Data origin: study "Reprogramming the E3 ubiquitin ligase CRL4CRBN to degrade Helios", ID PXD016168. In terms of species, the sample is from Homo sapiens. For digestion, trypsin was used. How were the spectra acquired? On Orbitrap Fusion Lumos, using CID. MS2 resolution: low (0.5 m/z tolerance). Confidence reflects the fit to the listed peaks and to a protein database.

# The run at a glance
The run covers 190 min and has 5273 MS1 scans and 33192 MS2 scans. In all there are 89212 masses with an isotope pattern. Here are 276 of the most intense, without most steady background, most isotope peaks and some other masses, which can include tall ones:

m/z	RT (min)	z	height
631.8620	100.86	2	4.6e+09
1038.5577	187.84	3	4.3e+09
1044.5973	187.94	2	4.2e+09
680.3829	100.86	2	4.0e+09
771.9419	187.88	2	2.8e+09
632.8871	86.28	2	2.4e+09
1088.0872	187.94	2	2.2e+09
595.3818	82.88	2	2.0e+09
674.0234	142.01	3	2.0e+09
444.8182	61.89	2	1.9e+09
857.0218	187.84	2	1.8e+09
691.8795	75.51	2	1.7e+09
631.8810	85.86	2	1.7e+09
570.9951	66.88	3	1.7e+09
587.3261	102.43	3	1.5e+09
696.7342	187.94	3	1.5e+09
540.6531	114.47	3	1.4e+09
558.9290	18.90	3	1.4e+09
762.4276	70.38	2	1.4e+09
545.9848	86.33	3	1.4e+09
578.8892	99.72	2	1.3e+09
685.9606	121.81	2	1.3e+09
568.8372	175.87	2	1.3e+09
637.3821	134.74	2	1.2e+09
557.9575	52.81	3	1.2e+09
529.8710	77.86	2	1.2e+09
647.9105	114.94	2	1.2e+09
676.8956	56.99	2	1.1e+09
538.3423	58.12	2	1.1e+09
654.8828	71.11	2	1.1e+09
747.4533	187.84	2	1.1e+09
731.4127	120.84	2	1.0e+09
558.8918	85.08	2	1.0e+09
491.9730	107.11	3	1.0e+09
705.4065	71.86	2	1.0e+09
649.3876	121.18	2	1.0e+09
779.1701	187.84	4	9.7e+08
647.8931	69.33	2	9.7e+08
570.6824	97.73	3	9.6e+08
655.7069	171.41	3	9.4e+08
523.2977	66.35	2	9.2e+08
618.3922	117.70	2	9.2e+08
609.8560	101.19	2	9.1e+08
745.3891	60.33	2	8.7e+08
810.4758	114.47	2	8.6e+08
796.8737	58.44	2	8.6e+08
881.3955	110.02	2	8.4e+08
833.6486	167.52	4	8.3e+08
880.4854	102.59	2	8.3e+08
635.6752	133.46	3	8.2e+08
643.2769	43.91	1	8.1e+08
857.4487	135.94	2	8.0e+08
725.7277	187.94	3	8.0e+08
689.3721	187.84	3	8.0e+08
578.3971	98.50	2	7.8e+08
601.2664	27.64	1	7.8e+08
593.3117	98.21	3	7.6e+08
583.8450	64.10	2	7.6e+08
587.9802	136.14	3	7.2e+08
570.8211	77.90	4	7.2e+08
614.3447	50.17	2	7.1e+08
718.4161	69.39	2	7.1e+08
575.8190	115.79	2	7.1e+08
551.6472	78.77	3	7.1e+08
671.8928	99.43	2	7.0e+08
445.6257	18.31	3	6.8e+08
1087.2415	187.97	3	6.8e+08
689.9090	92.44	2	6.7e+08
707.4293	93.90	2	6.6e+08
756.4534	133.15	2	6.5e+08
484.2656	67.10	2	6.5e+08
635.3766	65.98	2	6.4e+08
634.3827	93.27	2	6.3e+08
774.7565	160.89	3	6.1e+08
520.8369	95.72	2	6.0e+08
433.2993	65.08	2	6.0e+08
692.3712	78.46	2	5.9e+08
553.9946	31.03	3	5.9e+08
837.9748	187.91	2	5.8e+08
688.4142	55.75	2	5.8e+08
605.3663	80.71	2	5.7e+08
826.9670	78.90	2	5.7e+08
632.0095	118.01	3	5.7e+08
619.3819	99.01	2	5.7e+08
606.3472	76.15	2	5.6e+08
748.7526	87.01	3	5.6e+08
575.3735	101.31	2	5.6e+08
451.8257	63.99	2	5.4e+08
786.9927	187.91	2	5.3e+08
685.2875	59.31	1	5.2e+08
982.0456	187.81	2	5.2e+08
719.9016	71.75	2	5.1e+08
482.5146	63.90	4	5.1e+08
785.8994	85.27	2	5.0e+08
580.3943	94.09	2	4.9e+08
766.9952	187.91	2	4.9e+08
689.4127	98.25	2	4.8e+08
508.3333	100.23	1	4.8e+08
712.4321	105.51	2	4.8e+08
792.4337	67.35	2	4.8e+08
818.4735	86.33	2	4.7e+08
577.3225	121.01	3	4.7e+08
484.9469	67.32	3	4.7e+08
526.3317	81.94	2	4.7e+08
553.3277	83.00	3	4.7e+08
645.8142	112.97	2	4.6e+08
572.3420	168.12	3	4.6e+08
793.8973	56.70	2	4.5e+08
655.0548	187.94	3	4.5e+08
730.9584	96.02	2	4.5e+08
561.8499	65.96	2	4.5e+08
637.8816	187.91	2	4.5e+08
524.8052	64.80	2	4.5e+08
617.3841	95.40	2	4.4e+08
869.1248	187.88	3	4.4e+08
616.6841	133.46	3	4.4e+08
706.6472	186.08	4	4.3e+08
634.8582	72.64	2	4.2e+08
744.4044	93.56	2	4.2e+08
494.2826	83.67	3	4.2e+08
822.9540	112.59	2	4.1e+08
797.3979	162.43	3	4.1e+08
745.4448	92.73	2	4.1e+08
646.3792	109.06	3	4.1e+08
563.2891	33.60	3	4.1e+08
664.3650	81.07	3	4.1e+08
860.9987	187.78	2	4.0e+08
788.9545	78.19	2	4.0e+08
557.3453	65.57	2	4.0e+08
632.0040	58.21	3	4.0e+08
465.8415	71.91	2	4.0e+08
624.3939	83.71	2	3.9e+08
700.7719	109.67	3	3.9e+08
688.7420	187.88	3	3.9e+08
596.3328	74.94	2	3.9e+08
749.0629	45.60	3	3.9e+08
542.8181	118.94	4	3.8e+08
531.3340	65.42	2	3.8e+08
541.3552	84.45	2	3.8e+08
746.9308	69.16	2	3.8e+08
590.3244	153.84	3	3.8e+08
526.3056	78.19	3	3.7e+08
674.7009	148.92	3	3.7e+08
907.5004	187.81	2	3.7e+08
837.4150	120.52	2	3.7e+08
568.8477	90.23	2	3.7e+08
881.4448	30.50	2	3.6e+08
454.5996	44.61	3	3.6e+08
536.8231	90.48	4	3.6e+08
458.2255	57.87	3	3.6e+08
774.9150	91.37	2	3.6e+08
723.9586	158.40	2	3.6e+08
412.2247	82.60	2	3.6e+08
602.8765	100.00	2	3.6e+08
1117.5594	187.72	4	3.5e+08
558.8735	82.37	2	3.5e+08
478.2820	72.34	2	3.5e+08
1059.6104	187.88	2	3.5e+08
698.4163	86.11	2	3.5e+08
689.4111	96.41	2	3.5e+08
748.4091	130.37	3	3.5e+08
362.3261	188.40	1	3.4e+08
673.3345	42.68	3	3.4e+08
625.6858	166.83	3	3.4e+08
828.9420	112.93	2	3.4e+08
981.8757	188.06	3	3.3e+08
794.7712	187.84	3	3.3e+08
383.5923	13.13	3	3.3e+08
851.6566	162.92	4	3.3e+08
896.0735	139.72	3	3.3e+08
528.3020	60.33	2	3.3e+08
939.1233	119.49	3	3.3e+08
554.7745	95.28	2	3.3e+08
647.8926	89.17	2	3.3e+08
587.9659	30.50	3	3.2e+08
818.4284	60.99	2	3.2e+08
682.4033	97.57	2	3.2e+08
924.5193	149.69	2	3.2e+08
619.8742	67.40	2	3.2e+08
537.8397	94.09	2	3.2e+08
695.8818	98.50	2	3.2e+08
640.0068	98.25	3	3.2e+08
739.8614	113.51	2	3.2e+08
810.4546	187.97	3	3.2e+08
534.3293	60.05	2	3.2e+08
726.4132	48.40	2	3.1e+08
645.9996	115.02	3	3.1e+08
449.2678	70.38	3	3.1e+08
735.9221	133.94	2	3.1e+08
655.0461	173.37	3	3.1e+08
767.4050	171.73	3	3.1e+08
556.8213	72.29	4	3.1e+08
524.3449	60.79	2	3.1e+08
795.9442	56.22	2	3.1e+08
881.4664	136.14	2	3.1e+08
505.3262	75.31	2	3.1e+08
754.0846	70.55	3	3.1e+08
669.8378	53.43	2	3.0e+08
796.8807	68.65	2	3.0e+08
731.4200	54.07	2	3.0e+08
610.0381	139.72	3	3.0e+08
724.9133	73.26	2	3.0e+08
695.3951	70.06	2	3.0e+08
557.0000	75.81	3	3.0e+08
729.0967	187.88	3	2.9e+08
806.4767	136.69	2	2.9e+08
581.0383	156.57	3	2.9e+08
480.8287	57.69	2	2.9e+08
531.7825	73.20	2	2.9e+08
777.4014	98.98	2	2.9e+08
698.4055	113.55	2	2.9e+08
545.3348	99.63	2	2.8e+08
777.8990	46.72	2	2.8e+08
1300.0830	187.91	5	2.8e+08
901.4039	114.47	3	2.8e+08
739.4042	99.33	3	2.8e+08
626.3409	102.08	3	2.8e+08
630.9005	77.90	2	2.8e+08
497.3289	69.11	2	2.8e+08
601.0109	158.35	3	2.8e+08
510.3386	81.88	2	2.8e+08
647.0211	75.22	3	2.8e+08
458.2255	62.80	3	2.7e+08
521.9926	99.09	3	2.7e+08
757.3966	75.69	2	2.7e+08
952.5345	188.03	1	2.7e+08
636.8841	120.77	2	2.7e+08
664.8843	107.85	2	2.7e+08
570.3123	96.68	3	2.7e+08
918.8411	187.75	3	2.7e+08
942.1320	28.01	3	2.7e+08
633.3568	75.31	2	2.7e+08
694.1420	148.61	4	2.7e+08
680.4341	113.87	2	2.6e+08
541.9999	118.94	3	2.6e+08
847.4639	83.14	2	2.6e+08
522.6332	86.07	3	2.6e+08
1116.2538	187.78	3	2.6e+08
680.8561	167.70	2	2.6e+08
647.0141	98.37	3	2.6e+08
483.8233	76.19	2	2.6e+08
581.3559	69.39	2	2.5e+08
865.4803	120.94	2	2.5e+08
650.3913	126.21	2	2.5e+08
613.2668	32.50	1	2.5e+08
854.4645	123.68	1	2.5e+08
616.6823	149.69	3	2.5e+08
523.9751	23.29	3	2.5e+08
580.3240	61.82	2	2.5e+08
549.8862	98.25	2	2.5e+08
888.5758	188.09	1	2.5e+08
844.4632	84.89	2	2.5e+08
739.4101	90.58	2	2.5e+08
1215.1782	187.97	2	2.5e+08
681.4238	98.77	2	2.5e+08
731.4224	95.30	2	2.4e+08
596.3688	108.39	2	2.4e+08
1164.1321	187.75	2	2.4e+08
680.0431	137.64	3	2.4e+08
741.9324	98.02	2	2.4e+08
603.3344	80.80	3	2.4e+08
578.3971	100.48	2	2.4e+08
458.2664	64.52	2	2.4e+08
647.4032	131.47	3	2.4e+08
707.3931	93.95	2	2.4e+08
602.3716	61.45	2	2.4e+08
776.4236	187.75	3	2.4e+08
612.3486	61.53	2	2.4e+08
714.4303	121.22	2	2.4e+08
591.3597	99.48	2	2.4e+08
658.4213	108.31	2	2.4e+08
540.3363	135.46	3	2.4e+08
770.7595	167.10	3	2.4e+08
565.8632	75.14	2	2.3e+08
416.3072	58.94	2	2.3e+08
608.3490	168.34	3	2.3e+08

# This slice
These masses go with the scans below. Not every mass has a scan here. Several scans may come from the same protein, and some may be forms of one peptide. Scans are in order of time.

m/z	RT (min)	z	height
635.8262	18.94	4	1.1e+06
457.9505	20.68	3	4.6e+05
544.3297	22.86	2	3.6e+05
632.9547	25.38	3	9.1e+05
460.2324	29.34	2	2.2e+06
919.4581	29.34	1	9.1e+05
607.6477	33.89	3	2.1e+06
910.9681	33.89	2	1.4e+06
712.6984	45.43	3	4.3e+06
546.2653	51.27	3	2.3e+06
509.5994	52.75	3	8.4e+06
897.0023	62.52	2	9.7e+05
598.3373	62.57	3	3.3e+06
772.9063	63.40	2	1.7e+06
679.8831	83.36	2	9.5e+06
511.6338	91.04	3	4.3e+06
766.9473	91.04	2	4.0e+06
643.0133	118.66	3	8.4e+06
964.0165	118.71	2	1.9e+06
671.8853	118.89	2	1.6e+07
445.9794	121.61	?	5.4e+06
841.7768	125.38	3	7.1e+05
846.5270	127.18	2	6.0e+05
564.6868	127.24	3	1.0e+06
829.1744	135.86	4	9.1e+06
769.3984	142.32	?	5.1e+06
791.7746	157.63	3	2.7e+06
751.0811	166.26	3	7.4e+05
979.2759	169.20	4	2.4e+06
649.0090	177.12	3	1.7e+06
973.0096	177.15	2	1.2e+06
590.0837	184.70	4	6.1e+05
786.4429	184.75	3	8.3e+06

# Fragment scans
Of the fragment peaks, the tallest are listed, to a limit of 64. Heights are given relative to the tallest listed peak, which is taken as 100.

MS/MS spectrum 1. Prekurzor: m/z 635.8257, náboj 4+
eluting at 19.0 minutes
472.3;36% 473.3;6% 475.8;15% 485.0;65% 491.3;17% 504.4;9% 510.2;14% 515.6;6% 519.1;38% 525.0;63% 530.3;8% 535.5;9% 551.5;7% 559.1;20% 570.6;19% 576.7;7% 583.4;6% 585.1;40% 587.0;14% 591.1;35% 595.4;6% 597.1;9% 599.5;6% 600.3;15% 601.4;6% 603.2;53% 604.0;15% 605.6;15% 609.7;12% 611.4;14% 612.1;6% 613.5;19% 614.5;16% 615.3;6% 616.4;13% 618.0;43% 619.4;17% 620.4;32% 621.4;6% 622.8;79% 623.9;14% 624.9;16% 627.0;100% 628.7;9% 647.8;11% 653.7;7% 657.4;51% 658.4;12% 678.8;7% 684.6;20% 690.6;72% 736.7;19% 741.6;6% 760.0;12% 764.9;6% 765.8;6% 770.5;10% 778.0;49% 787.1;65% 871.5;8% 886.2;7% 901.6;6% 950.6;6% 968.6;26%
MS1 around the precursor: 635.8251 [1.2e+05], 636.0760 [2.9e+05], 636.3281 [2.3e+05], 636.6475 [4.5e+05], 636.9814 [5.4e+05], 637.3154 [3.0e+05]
Peptide matches:
#1 [+229.1629]-SSPVNNHHSPGQTPTLGQPEAR (0.90)
Fragment assignments:
- 472.3: y4
- 657.4: y6
- 770.5: y7
- 871.5: y8
- 968.6: y9
- 485.0: y9(2+)
- 535.5: y10(2+)
- 599.5: y11(2+)
- 595.4: b9(2+)
- 736.7: b12(2+)
- 787.1: b13(2+)
- 525.0: b13(3+)
- 886.2: b15(2+)
- 690.6: b18(3+)
- 950.6: y9-18
- 600.3: y5 or b4
- 658.4: y6 isotope

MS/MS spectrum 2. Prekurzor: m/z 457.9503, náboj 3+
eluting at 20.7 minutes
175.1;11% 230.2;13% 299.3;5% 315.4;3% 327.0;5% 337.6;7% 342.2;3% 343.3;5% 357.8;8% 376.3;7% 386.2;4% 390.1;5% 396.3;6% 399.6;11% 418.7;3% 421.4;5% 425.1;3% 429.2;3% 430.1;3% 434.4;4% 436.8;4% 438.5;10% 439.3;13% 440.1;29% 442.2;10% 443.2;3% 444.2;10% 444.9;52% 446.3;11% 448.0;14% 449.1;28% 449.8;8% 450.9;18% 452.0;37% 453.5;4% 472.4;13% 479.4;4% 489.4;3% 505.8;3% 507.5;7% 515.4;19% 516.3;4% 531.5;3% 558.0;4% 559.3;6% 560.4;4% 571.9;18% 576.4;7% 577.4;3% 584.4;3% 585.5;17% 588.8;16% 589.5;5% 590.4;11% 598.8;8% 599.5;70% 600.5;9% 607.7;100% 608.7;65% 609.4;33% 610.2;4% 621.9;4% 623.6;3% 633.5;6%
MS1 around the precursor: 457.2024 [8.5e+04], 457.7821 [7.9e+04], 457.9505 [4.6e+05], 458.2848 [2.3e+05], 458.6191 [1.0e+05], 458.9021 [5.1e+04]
Peptide matches:
#1 [+229.1629]-LESK[+229.1629]PPSR (0.90)
Fragment assignments:
- 175.1: y1
- 450.9: y6(2+)
- 515.4: y7(2+)
- 343.3: b1
- 472.4: b2
- 559.3: b3
- 599.5: b7(2+)
- 590.4: b7-18(2+)
- 444.2: a2
- 452.0: precursor-18(3+)

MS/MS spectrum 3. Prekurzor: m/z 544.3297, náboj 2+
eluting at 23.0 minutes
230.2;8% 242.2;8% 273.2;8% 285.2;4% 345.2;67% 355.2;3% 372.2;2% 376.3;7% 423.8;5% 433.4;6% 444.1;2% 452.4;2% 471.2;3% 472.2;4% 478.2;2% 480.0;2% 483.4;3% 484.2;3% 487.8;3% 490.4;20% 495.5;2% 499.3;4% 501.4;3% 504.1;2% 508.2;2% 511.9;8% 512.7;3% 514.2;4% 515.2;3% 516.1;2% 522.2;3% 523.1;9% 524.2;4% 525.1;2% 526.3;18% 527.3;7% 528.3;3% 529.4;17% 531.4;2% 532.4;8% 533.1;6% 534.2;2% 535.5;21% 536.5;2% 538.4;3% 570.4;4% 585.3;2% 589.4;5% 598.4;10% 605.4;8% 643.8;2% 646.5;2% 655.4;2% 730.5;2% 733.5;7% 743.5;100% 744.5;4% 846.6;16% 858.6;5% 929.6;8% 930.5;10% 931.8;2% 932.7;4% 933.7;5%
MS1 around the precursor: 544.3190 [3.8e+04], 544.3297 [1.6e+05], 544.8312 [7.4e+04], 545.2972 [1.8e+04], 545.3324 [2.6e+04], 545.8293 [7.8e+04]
Peptide matches:
#1 [+229.1629]-DPGVGGK[+229.1629] (0.99)
Fragment assignments:
- 376.3: y1
- 433.4: y2
- 490.4: y3
- 589.4: y4
- 646.5: y5
- 743.5: y6
- 345.2: b1
- 499.3: b3
- 598.4: b4
- 655.4: b5
- 570.4: a4
- 535.5: precursor-18(2+)
- 744.5: y6 isotope

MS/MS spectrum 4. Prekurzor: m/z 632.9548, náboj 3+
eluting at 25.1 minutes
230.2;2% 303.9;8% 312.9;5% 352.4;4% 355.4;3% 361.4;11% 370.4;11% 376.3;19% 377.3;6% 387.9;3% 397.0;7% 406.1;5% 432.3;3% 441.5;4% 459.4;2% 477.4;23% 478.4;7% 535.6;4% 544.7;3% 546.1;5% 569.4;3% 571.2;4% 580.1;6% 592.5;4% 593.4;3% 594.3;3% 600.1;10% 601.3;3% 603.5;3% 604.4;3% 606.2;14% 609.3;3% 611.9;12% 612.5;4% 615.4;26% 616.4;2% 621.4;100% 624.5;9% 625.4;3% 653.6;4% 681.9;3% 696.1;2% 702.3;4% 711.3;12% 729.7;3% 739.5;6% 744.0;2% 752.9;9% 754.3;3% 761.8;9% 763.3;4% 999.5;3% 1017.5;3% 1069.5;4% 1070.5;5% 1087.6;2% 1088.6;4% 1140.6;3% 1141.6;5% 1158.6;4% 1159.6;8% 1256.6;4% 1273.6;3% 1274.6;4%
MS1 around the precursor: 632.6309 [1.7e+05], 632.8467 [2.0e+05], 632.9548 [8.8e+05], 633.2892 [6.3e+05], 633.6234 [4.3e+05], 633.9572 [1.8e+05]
Peptide matches:
#1 EDQYDHLDAADM[+15.9949]TK[+229.1629] (0.99)
Fragment assignments:
- 376.3: y1
- 477.4: y2
- 624.5: y3
- 739.5: y4
- 370.4: y4(2+)
- 1087.6: b9
- 1158.6: b10
- 1273.6: b11
- 711.3: b12(2+)
- 459.4: y2-18
- 1140.6: b10-18
- 377.3: y1 isotope
- 478.4: y2 isotope
- 625.4: y3 isotope

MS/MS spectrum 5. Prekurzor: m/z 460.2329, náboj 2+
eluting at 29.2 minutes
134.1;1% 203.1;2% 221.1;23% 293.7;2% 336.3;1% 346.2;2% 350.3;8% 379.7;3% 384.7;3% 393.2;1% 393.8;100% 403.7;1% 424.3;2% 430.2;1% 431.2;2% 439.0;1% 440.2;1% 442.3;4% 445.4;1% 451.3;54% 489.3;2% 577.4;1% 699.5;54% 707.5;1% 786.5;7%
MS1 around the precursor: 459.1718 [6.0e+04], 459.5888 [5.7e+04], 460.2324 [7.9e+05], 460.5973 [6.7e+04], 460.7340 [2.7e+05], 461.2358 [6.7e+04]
Peptide matches:
#1 [+229.1629]-DSGPLSD (0.95)
Fragment assignments:
- 134.1: y1
- 221.1: y2
- 489.3: b3
- 699.5: b5
- 786.5: b6
- 451.3: precursor-18(2+)

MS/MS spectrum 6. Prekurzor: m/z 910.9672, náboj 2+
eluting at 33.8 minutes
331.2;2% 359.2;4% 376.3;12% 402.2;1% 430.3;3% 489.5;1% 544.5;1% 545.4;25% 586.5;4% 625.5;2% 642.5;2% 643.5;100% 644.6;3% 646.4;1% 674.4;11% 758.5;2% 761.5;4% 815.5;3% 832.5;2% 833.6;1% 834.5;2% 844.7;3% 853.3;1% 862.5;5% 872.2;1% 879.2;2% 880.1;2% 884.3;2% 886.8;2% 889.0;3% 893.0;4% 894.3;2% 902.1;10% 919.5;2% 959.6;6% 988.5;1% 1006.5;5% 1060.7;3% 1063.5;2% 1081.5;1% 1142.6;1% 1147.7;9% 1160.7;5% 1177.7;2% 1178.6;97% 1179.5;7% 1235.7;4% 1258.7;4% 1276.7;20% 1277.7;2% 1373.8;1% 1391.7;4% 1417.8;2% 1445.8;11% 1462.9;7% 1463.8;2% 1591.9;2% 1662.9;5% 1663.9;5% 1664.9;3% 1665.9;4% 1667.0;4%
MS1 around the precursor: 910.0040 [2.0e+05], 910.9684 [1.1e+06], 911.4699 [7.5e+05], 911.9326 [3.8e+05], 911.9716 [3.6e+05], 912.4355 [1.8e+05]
Peptide matches:
#1 [+229.1629]-EADESTGSGDGPIK[+229.1629] (0.99)
Fragment assignments:
- 376.3: y1
- 586.5: y3
- 643.5: y4
- 758.5: y5
- 815.5: y6
- 959.6: y8
- 1060.7: y9
- 1147.7: y10
- 1276.7: y11
- 1391.7: y12
- 1462.9: y13
- 359.2: b1
- 430.3: b2
- 545.4: b3
- 674.4: b4
- 761.5: b5
- 862.5: b6
- 919.5: b7
- 1006.5: b8
- 1063.5: b9
- 1178.6: b10
- 1235.7: b11
- 625.5: y4-18
- 1258.7: y11-18
- 1160.7: b10-18
- 834.5: a6
- 1445.8: b13 or y13-17
- 902.1: precursor-18(2+)
- 644.6: y4 isotope
- 1179.5: b10 isotope
- 1277.7: y11 isotope
- 1463.8: y13 isotope

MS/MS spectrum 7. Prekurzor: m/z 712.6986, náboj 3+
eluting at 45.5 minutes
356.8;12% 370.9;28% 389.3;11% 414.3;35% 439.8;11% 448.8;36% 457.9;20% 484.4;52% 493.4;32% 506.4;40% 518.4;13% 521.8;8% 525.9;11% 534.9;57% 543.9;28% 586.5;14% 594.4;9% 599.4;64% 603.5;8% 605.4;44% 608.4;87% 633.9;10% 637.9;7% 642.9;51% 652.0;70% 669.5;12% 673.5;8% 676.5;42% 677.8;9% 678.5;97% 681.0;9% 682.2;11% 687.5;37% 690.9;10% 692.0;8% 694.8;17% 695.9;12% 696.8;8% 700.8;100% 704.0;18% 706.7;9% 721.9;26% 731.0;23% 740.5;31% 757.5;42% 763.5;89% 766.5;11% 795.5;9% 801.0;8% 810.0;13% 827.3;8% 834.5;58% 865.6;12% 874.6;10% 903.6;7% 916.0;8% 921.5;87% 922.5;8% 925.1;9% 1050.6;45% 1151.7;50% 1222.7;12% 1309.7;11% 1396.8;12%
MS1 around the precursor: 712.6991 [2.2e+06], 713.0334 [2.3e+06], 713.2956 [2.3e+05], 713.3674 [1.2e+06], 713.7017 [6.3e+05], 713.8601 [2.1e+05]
Peptide matches:
#1 [+229.1629]-YIPHSSATESASASETLR (0.99)
Fragment assignments:
- 389.3: y3
- 518.4: y4
- 605.4: y5
- 676.5: y6
- 763.5: y7
- 834.5: y8
- 921.5: y9
- 1050.6: y10
- 525.9: y10(2+)
- 1151.7: y11
- 1222.7: y12
- 1309.7: y13
- 1396.8: y14
- 506.4: b2
- 603.5: b3
- 740.5: b4
- 370.9: b4(2+)
- 414.3: b5(2+)
- 457.9: b6(2+)
- 493.4: b7(2+)
- 543.9: b8(2+)
- 608.4: b9(2+)
- 652.0: b10(2+)
- 687.5: b11(2+)
- 731.0: b12(2+)
- 766.5: b13(2+)
- 810.0: b14(2+)
- 874.6: b15(2+)
- 925.1: b16(2+)
- 903.6: y9-18
- 599.4: b9-18(2+)
- 642.9: b10-18(2+)
- 678.5: b11-18(2+)
- 721.9: b12-18(2+)
- 757.5: b13-18(2+)
- 801.0: b14-18(2+)
- 865.6: b15-18(2+)
- 916.0: b16-18(2+)
- 706.7: precursor-18(3+)
- 922.5: y9 isotope

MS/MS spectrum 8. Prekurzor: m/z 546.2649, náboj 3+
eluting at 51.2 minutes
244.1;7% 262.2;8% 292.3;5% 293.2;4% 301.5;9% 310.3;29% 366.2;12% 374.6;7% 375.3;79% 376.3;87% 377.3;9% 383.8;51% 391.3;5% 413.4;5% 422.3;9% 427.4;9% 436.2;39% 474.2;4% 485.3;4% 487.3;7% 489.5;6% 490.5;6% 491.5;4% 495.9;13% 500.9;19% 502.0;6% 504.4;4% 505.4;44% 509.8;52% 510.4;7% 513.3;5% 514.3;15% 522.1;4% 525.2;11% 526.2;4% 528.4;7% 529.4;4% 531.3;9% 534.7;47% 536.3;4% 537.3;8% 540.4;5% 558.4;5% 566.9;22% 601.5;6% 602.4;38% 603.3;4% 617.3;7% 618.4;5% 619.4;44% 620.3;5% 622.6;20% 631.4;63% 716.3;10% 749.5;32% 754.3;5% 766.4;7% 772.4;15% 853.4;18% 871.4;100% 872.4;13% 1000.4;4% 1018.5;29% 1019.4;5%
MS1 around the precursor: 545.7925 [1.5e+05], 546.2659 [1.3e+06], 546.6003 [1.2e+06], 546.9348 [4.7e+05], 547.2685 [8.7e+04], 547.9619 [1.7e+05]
Peptide matches:
#1 EHFQDDVFNEK[+229.1629] (0.99)
Fragment assignments:
- 376.3: y1
- 505.4: y2
- 619.4: y3
- 310.3: y3(2+)
- 766.4: y4
- 383.8: y4(2+)
- 772.4: b6
- 871.4: b7
- 436.2: b7(2+)
- 1018.5: b8
- 509.8: b8(2+)
- 566.9: b9(2+)
- 631.4: b10(2+)
- 487.3: y2-18
- 601.5: y3-18
- 602.4: y3-17
- 749.5: y4-17
- 525.2: b4-17
- 853.4: b7-18
- 427.4: b7-18(2+)
- 1000.4: b8-18
- 500.9: b8-18(2+)
- 622.6: b10-18(2+)
- 514.3: a4
- 377.3: y1 isotope
- 526.2: b4-17 isotope
- 620.3: y3 isotope
- 872.4: b7 isotope
- 1019.4: b8 isotope

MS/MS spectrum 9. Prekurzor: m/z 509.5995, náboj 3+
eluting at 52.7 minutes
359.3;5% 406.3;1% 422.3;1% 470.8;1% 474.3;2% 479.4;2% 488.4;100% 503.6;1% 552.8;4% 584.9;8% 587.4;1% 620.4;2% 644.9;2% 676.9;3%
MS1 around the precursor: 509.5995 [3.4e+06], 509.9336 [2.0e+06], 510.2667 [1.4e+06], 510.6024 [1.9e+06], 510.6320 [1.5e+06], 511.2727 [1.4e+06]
Peptide matches:
#1 [+229.1629]-M[+15.9949]YRDELDALR (0.90)
Fragment assignments:
- 359.3: y3
- 584.9: b7(2+)
- 676.9: b9(2+)

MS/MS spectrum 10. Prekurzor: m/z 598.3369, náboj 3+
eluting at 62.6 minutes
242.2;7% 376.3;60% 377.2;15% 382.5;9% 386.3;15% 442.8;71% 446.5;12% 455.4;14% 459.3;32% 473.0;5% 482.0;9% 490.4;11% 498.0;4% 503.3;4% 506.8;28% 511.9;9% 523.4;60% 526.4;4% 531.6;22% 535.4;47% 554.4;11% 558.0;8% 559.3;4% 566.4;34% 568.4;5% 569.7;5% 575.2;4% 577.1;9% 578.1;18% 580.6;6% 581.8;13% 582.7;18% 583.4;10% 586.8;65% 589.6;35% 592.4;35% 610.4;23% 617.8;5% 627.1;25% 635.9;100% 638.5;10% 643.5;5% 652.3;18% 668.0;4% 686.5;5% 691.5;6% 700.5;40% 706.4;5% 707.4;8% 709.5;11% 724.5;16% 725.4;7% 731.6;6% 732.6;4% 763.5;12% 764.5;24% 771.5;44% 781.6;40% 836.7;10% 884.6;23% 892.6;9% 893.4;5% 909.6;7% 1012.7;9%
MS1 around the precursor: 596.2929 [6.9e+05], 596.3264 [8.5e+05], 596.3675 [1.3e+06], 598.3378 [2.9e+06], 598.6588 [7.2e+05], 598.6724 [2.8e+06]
Peptide matches:
#1 [+229.1629]-SAAPSQLQGNSFK[+229.1629] (0.99)
Fragment assignments:
- 376.3: y1
- 523.4: y2
- 610.4: y3
- 724.5: y4
- 781.6: y5
- 909.6: y6
- 455.4: y6(2+)
- 511.9: y7(2+)
- 668.0: y10(2+)
- 459.3: b3
- 643.5: b5
- 771.5: b6
- 386.3: b6(2+)
- 884.6: b7
- 442.8: b7(2+)
- 1012.7: b8
- 506.8: b8(2+)
- 535.4: b9(2+)
- 635.9: b11(2+)
- 709.5: b12(2+)
- 706.4: y4-18
- 707.4: y4-17
- 763.5: y5-18
- 764.5: y5-17
- 446.5: y6-18(2+)
- 498.0: b8-18(2+)
- 526.4: b9-18(2+)
- 627.1: b11-18(2+)
- 700.5: b12-18(2+)
- 377.2: y1 isotope
- 725.4: y4 isotope

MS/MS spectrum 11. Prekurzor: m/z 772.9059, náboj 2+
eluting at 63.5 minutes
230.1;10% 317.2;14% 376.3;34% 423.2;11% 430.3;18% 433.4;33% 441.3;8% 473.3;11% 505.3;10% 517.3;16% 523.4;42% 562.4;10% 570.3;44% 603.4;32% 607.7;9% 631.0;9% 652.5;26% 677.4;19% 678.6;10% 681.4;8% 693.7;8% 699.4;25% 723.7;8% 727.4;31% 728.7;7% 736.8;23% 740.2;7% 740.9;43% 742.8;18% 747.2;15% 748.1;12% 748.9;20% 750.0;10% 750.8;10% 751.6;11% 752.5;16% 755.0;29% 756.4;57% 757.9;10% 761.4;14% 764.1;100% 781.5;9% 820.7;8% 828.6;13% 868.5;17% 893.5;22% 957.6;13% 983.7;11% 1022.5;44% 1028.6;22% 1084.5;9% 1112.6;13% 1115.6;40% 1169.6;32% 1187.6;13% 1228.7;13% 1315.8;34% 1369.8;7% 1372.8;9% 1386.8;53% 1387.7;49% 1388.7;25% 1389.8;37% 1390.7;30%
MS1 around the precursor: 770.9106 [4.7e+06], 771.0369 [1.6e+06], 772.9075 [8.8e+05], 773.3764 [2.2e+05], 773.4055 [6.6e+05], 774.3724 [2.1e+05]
Peptide matches:
#1 [+229.1629]-SLSC[+57.0215]SEEFK[+229.1629] (0.99)
Fragment assignments:
- 376.3: y1
- 523.4: y2
- 652.5: y3
- 781.5: y4
- 868.5: y5
- 1028.6: y6
- 1115.6: y7
- 1228.7: y8
- 317.2: b1
- 430.3: b2
- 517.3: b3
- 677.4: b4
- 893.5: b6
- 1022.5: b7
- 1169.6: b8
- 505.3: y2-18
- 764.1: precursor-18(2+)
- 678.6: b4 isotope

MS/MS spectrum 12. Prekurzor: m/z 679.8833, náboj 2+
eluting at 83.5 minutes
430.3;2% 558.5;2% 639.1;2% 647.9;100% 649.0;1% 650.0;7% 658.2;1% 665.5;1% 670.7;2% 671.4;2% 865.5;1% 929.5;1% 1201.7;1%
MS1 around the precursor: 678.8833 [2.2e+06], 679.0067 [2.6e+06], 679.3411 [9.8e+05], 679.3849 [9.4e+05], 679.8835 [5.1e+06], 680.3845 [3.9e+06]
Peptide matches:
#1 [+229.1629]-TVQMM[+15.9949]FK[+229.1629] (0.85)
#2 [+229.1629]-TVQM[+15.9949]MFK[+229.1629] (0.05)
Localization is not certain.
Fragment assignments, taking the likeliest candidate: none made

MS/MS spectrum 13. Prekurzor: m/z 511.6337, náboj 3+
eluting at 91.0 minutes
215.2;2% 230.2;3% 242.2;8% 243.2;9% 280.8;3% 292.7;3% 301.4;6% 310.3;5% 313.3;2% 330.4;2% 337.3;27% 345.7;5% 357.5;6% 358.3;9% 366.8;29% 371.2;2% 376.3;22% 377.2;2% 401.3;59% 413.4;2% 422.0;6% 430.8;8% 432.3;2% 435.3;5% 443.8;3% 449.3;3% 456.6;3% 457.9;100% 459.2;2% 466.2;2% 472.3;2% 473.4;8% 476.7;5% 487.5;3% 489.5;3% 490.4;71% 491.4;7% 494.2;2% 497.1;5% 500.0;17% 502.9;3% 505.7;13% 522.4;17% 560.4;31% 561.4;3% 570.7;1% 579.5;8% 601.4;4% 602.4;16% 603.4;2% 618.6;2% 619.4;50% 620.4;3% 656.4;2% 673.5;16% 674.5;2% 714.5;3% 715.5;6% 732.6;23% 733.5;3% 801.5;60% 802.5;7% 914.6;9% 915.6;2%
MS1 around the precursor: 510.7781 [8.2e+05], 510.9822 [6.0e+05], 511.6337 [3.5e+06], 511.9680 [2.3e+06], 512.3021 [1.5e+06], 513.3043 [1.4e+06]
Peptide matches:
#1 [+229.1629]-MAQLQLENK[+229.1629] (0.99)
Fragment assignments:
- 376.3: y1
- 490.4: y2
- 619.4: y3
- 310.3: y3(2+)
- 732.6: y4
- 366.8: y4(2+)
- 430.8: y5(2+)
- 487.5: y6(2+)
- 432.3: b2
- 560.4: b3
- 673.5: b4
- 337.3: b4(2+)
- 801.5: b5
- 401.3: b5(2+)
- 914.6: b6
- 457.9: b6(2+)
- 522.4: b7(2+)
- 579.5: b8(2+)
- 473.4: y2-17
- 601.4: y3-18
- 602.4: y3-17
- 714.5: y4-18
- 715.5: y4-17
- 505.7: precursor-18(3+)
- 377.2: y1 isotope
- 491.4: y2 isotope
- 561.4: b3 isotope
- 603.4: y3-17 isotope
- 620.4: y3 isotope
- 674.5: b4 isotope
- 733.5: y4 isotope
- 802.5: b5 isotope
- 915.6: b6 isotope

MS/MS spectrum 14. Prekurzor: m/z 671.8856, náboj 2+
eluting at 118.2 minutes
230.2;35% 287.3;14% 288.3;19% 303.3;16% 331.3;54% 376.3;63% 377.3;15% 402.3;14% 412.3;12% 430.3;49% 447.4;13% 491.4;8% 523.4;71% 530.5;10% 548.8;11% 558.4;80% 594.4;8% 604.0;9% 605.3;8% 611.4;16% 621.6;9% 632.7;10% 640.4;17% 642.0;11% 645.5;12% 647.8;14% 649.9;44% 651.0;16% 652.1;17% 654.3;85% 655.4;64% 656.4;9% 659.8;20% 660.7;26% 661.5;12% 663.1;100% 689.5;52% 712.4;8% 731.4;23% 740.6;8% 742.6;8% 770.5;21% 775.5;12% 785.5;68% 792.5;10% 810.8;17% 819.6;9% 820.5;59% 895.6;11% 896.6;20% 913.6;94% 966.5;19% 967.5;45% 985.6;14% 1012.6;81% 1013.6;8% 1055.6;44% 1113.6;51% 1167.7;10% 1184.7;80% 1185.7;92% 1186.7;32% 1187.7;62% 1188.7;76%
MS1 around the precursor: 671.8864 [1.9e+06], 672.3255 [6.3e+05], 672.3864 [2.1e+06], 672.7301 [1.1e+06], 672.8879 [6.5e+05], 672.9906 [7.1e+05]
Peptide matches:
#1 [+229.1629]-TVQMMFK[+229.1629] (0.99)
Fragment assignments:
- 376.3: y1
- 523.4: y2
- 654.3: y3
- 785.5: y4
- 913.6: y5
- 1012.6: y6
- 331.3: b1
- 430.3: b2
- 558.4: b3
- 689.5: b4
- 820.5: b5
- 967.5: b6
- 895.6: y5-18
- 412.3: b2-18
- 303.3: a1
- 402.3: a2
- 530.5: a3
- 792.5: a5
- 663.1: precursor-18(2+)
- 377.3: y1 isotope
- 1013.6: y6 isotope

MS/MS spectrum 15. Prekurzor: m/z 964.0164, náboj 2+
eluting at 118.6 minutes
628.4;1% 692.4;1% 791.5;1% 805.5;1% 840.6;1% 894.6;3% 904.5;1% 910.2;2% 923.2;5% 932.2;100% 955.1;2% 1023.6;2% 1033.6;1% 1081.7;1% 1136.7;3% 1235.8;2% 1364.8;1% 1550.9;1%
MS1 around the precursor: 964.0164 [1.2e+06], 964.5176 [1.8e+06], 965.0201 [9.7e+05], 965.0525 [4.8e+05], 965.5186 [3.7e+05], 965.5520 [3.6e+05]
Peptide matches:
#1 [+229.1629]-M[+15.9949]WEVLESTTQTK[+229.1629] (0.90)
Fragment assignments:
- 894.6: y6
- 1136.7: y8
- 1235.8: y9
- 692.4: b3
- 791.5: b4
- 904.5: b5
- 1033.6: b6

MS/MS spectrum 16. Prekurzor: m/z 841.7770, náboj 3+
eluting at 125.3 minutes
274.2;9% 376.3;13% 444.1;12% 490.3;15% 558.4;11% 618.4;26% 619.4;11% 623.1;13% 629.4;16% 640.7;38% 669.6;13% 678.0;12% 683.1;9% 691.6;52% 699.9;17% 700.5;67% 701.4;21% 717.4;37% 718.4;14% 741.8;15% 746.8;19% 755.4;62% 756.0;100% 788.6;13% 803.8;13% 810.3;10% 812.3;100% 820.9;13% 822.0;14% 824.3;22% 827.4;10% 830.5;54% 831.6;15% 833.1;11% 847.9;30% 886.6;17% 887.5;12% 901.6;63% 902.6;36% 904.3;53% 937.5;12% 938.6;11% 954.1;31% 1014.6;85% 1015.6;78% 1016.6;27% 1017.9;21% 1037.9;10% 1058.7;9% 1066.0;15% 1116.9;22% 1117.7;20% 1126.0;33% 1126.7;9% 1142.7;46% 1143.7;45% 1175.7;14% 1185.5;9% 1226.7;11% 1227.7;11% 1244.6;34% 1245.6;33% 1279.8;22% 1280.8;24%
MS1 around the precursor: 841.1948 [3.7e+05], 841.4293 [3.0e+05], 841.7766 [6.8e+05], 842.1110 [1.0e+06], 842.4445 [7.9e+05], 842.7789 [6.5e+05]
Peptide matches:
#1 [+229.1629]-EAQAAWETQHQLALVQSEVR (0.99)
Fragment assignments:
- 274.2: y2
- 490.3: y4
- 618.4: y5
- 717.4: y6
- 830.5: y7
- 901.6: y8
- 1014.6: y9
- 1142.7: y10
- 1279.8: y11
- 640.7: y11(2+)
- 558.4: b3
- 629.4: b4
- 700.5: b5
- 886.6: b6
- 1244.6: b9
- 691.6: b10(2+)
- 812.3: b12(2+)
- 904.3: b14(2+)
- 1017.9: b16(2+)
- 1126.0: b18(2+)
- 1226.7: b9-18
- 1227.7: b9-17
- 755.4: b11(2+) or y13(2+)
- 619.4: y5 isotope
- 701.4: b5 isotope
- 718.4: y6 isotope
- 831.6: y7 isotope
- 887.5: b6 isotope
- 902.6: y8 isotope
- 1245.6: b9 isotope

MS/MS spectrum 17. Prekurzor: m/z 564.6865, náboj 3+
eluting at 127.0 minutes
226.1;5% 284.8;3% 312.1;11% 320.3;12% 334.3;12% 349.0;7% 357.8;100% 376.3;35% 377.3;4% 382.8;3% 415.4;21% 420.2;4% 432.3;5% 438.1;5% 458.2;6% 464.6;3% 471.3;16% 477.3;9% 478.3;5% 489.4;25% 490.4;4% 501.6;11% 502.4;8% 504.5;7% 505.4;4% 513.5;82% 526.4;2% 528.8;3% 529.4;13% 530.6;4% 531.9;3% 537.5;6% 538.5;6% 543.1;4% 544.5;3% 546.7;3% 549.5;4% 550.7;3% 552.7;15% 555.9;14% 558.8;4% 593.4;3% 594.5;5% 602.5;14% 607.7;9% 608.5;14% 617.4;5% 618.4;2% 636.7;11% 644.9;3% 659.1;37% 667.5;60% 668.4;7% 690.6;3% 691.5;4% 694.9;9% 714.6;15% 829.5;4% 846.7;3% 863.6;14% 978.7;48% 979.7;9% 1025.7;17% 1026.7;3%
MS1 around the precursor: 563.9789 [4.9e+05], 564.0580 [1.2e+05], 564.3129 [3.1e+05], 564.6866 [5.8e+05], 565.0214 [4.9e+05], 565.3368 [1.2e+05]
Peptide matches:
#1 [+229.1629]-IQPVPVDPQIK[+229.1629] (0.99)
Fragment assignments:
- 376.3: y1
- 489.4: y2
- 617.4: y3
- 714.6: y4
- 357.8: y4(2+)
- 829.5: y5
- 415.4: y5(2+)
- 1025.7: y7
- 513.5: y7(2+)
- 471.3: b2
- 667.5: b4
- 334.3: b4(2+)
- 382.8: b5(2+)
- 863.6: b6
- 978.7: b7
- 659.1: b10(2+)
- 529.4: b8-18(2+)
- 593.4: b9-18(2+)
- 602.5: b9(2+) or y9-18(2+)
- 377.3: y1 isotope
- 490.4: y2 isotope
- 618.4: y3 isotope
- 668.4: b4 isotope
- 979.7: b7 isotope
- 1026.7: y7 isotope

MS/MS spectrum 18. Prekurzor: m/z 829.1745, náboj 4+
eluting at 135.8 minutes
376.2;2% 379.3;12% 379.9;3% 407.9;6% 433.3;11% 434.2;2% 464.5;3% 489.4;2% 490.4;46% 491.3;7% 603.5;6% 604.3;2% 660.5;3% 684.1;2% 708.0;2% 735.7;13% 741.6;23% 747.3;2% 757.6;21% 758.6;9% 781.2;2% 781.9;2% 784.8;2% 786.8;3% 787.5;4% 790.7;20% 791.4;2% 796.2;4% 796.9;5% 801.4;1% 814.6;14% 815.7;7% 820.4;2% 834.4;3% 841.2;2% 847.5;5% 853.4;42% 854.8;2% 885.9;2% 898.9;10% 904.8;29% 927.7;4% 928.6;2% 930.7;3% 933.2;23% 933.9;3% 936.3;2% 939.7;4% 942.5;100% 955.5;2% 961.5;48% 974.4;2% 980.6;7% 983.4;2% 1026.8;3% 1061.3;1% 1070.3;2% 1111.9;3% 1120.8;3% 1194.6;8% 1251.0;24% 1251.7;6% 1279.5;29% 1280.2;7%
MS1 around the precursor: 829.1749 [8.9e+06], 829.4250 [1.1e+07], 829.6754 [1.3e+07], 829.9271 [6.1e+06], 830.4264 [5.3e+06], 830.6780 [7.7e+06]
Peptide matches:
#1 [+229.1629]-TFSEGTHFTESHSSLSSSTFLGPGLGGK[+229.1629] (0.99)
Fragment assignments:
- 433.3: y2
- 490.4: y3
- 603.5: y4
- 660.5: y5
- 757.6: y6
- 379.3: y6(2+)
- 814.6: y7
- 407.9: y7(2+)
- 927.7: y8
- 464.5: y8(2+)
- 939.7: b15(2+)
- 1120.8: b19(2+)
- 1251.0: b21(2+)
- 1279.5: b22(2+)
- 853.4: b22(3+)
- 904.8: b24(3+)
- 942.5: b25(3+)
- 790.7: b20-18(3+)
- 961.5: b26(3+) or a7
- 434.2: y2 isotope
- 491.3: y3 isotope
- 604.3: y4 isotope
- 758.6: y6 isotope
- 815.7: y7 isotope
- 928.6: y8 isotope

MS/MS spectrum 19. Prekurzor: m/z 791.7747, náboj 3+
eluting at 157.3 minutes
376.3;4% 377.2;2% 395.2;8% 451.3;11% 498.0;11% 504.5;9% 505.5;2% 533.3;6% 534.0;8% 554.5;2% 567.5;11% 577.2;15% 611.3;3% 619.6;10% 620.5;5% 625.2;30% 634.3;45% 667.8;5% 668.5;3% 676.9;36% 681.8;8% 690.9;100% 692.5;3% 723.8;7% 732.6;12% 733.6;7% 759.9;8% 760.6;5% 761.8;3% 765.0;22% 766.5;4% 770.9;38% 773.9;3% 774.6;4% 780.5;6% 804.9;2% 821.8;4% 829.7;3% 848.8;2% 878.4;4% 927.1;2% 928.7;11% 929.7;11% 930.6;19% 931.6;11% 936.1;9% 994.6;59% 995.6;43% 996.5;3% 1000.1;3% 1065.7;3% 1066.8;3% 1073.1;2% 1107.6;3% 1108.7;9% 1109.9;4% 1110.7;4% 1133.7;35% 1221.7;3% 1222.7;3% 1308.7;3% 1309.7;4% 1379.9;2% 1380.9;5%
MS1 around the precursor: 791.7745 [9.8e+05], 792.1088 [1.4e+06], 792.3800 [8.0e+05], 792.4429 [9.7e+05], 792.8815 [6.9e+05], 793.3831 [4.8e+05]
Peptide matches:
#1 [+229.1629]-YLILPVHSNIPMM[+15.9949]DQK[+229.1629] (0.90)
#2 [+229.1629]-YLILPVHSNIPM[+15.9949]MDQK[+229.1629] (0.05)
Localization is not certain.
Fragment assignments, taking the likeliest candidate:
- 376.3: y1
- 504.5: y2
- 766.5: y4
- 994.6: y6
- 498.0: y6(2+)
- 1107.6: y7
- 554.5: y7(2+)
- 1221.7: y8
- 1308.7: y9
- 732.6: b4
- 829.7: b5
- 928.7: b6
- 1065.7: b7
- 577.2: b8(2+)
- 634.3: b9(2+)
- 1379.9: b10
- 690.9: b10(2+)
- 625.2: b9-18(2+)
- 681.8: b10-18(2+)
- 619.6: b3 or y3
- 505.5: y2 isotope
- 733.6: b4 isotope
- 995.6: y6 isotope

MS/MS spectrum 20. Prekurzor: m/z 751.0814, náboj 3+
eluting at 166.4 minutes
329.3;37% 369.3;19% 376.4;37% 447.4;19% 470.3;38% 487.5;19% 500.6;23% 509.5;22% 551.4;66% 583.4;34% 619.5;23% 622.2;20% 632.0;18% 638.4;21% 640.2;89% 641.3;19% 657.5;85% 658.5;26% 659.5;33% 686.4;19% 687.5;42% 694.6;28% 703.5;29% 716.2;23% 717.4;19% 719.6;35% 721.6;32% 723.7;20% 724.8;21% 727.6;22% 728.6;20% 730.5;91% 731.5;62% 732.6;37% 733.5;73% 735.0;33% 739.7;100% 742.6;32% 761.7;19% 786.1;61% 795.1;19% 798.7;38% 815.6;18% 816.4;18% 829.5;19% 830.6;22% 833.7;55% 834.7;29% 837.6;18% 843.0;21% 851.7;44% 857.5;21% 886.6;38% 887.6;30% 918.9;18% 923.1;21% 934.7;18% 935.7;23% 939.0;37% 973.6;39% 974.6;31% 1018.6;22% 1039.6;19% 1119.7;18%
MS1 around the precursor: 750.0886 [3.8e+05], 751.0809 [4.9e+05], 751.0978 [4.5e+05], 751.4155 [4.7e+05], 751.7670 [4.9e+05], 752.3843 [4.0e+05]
Peptide matches:
#1 [+229.1629]-LLYLTTTNESGVFITGHR (0.99)
Fragment assignments:
- 369.3: y3
- 470.3: y4
- 583.4: y5
- 730.5: y6
- 829.5: y7
- 886.6: y8
- 973.6: y9
- 487.5: y9(2+)
- 659.5: y12(2+)
- 619.5: b3
- 833.7: b5
- 934.7: b6
- 640.2: b9(2+)
- 761.7: b12(2+)
- 815.6: b5-18
- 834.7: b5 isotope
- 974.6: y9 isotope

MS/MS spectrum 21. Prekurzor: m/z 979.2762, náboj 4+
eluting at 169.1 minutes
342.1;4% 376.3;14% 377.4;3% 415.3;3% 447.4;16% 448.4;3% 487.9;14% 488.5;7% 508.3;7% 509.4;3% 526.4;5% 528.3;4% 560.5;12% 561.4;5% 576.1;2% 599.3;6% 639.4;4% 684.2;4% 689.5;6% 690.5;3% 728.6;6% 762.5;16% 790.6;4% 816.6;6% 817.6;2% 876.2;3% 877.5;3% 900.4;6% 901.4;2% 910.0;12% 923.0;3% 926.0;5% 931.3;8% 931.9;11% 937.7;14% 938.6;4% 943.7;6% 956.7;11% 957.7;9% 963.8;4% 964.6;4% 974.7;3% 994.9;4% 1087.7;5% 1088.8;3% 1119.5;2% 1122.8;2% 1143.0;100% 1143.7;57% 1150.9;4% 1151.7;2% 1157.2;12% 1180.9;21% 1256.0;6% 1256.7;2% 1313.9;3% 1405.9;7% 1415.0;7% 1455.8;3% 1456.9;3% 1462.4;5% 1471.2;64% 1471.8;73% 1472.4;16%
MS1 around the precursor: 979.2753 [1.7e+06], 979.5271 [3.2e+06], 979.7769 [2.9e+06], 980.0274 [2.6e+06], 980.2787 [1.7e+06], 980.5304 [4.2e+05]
Peptide matches:
#1 [+229.1629]-VLGPNNYYSFASQQQK[+229.1629]PEDTTIPSTELAK[+229.1629] (0.99)
Fragment assignments:
- 376.3: y1
- 447.4: y2
- 560.5: y3
- 689.5: y4
- 790.6: y5
- 877.5: y6
- 974.7: y7
- 487.9: y7(2+)
- 1087.7: y8
- 994.9: y14(2+)
- 1455.8: b11
- 1143.0: b16(2+)
- 1256.0: b18(2+)
- 1471.2: b22(2+)
- 956.7: y7-18
- 377.4: y1 isotope
- 448.4: y2 isotope
- 561.4: y3 isotope
- 957.7: y7-18 isotope
- 1088.8: y8 isotope
- 1456.9: b11 isotope

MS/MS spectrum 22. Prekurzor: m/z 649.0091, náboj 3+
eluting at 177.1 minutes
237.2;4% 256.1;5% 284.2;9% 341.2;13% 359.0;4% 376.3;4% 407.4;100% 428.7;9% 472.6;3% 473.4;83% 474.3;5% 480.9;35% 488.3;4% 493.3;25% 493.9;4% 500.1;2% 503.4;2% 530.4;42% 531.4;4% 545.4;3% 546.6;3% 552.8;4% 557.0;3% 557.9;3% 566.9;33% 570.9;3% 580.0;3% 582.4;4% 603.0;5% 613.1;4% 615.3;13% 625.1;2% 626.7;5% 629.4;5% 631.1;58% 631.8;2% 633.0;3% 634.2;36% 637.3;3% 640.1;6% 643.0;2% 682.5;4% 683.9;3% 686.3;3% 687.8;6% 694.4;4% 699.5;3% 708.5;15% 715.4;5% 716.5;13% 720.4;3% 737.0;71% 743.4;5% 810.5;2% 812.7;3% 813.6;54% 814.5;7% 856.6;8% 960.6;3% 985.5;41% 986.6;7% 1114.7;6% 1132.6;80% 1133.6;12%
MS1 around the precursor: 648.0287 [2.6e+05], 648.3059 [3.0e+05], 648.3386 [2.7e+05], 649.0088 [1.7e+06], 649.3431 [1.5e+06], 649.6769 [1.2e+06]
Peptide matches:
#1 [+229.1629]-DDPEGLEFPWGPK[+229.1629] (0.99)
Fragment assignments:
- 376.3: y1
- 473.4: y2
- 237.2: y2(2+)
- 530.4: y3
- 716.5: y4
- 813.6: y5
- 407.4: y5(2+)
- 960.6: y6
- 480.9: y6(2+)
- 545.4: y7(2+)
- 686.3: b4
- 743.4: b5
- 856.6: b6
- 428.7: b6(2+)
- 985.5: b7
- 493.3: b7(2+)
- 1132.6: b8
- 566.9: b8(2+)
- 615.3: b9(2+)
- 708.5: b10(2+)
- 737.0: b11(2+)
- 715.4: a5
- 474.3: y2 isotope
- 531.4: y3 isotope
- 814.5: y5 isotope
- 986.6: b7 isotope
- 1133.6: b8 isotope

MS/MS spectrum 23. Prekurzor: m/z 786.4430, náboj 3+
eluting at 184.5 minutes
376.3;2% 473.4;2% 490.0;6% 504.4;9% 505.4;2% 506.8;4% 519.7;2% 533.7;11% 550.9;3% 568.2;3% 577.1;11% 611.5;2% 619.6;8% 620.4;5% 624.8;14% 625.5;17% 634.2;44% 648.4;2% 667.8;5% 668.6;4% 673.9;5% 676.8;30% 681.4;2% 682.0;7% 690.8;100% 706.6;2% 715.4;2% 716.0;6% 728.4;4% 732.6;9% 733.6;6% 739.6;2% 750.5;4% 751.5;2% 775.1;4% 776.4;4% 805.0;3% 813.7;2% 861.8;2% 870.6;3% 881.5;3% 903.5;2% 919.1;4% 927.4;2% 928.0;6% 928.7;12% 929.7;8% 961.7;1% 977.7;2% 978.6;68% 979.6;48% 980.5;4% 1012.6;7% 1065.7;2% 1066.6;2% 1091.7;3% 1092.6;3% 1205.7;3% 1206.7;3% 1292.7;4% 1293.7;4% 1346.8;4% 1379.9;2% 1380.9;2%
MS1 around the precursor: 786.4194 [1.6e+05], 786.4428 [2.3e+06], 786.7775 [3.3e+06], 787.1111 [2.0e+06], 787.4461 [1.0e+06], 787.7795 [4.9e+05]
Against scan 19, the neutral mass is about 16.00 Da lighter. Recurring here: scan 19's b4, b6, b8(2+), b9(2+), b10, b10(2+), y1 and y2. Shifted by that mass, divided by the ion's charge: that scan's y4 to 750.5, y6 to 978.6, y6(2+) to 490.0, y7 to 1091.7, y8 to 1205.7.
Peptide matches:
#1 [+229.1629]-YLILPVHSNIPMMDQK[+229.1629] (0.99)
Fragment assignments:
- 376.3: y1
- 504.4: y2
- 750.5: y4
- 881.5: y5
- 978.6: y6
- 490.0: y6(2+)
- 1091.7: y7
- 1205.7: y8
- 1292.7: y9
- 715.4: y10(2+)
- 732.6: b4
- 928.7: b6
- 533.7: b7(2+)
- 577.1: b8(2+)
- 634.2: b9(2+)
- 1379.9: b10
- 690.8: b10(2+)
- 624.8: b9-18(2+)
- 619.6: b3 or y3
- 505.4: y2 isotope
- 751.5: y4 isotope
- 929.7: b6 isotope
- 979.6: y6 isotope

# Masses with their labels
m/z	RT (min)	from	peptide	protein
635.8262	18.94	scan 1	[+229.1629]-SSPVNNHHSPGQTPTLGQPEAR	CEP170 (or a close relative)
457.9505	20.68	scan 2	[+229.1629]-LESK[+229.1629]PPSR	DHX30
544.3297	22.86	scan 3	[+229.1629]-DPGVGGK[+229.1629]	WDR6
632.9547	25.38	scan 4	EDQYDHLDAADM[+15.9949]TK[+229.1629]	HSPA4
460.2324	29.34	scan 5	[+229.1629]-DSGPLSD	DHX30
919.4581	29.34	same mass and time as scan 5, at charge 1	[+229.1629]-DSGPLSD	DHX30
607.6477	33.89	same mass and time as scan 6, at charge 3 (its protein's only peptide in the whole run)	[+229.1629]-EADESTGSGDGPIK[+229.1629]	CLGN (rests on one peptide)
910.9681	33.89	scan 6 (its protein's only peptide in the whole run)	[+229.1629]-EADESTGSGDGPIK[+229.1629]	CLGN (rests on one peptide)
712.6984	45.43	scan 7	[+229.1629]-YIPHSSATESASASETLR	RADX
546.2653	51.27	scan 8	EHFQDDVFNEK[+229.1629]	NAMPT
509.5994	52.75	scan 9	[+229.1629]-M[+15.9949]YRDELDALR	CCDC88A
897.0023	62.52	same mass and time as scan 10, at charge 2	[+229.1629]-SAAPSQLQGNSFK[+229.1629]	RAD54B
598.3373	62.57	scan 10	[+229.1629]-SAAPSQLQGNSFK[+229.1629]	RAD54B
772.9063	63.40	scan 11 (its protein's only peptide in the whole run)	[+229.1629]-SLSC[+57.0215]SEEFK[+229.1629]	MCM10 (rests on one peptide)
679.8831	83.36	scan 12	[+229.1629]-TVQMM[+15.9949]FK[+229.1629] (site uncertain)	SERPINB8
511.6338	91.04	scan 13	[+229.1629]-MAQLQLENK[+229.1629]	CCDC88A
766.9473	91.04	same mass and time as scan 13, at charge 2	[+229.1629]-MAQLQLENK[+229.1629]	CCDC88A
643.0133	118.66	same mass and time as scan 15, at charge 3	[+229.1629]-M[+15.9949]WEVLESTTQTK[+229.1629]	SPTBN1
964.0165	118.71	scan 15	[+229.1629]-M[+15.9949]WEVLESTTQTK[+229.1629]	SPTBN1
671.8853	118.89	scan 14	[+229.1629]-TVQMMFK[+229.1629]	SERPINB8
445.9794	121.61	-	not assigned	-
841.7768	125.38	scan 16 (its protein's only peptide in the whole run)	[+229.1629]-EAQAAWETQHQLALVQSEVR	CNTROB (rests on one peptide)
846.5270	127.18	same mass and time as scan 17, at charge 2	[+229.1629]-IQPVPVDPQIK[+229.1629]	RADX
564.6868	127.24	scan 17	[+229.1629]-IQPVPVDPQIK[+229.1629]	RADX
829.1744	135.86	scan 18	[+229.1629]-TFSEGTHFTESHSSLSSSTFLGPGLGGK[+229.1629]	TCF3
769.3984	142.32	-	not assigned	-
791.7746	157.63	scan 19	[+229.1629]-YLILPVHSNIPMM[+15.9949]DQK[+229.1629] (site uncertain)	DHX30
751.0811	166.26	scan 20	[+229.1629]-LLYLTTTNESGVFITGHR	RADX
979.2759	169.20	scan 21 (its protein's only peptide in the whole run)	[+229.1629]-VLGPNNYYSFASQQQK[+229.1629]PEDTTIPSTELAK[+229.1629]	PSMD8 (rests on one peptide)
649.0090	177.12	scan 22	[+229.1629]-DDPEGLEFPWGPK[+229.1629]	NXN
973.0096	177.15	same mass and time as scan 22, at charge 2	[+229.1629]-DDPEGLEFPWGPK[+229.1629]	NXN
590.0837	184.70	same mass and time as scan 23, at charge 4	[+229.1629]-YLILPVHSNIPMMDQK[+229.1629]	DHX30
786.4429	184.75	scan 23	[+229.1629]-YLILPVHSNIPMMDQK[+229.1629]	DHX30

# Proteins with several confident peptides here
- Scans 2, 5, 19 and 23: 3 peptides of ATP-dependent RNA helicase DHX30 (DHX30, Q7L2E3). These scans cover residues 389-395, 521-528 and 699-714 of its 1194 residues.
- Scans 7, 17 and 20: 3 peptides of RPA-related protein RADX (RADX, Q6NSI4). These scans cover residues 311-321, 455-472 and 561-578 of its 855 residues.
- Scans 9 and 13: 2 peptides of Girdin (CCDC88A, Q3V6T2). These scans cover residues 307-316 and 720-728 of its 1871 residues.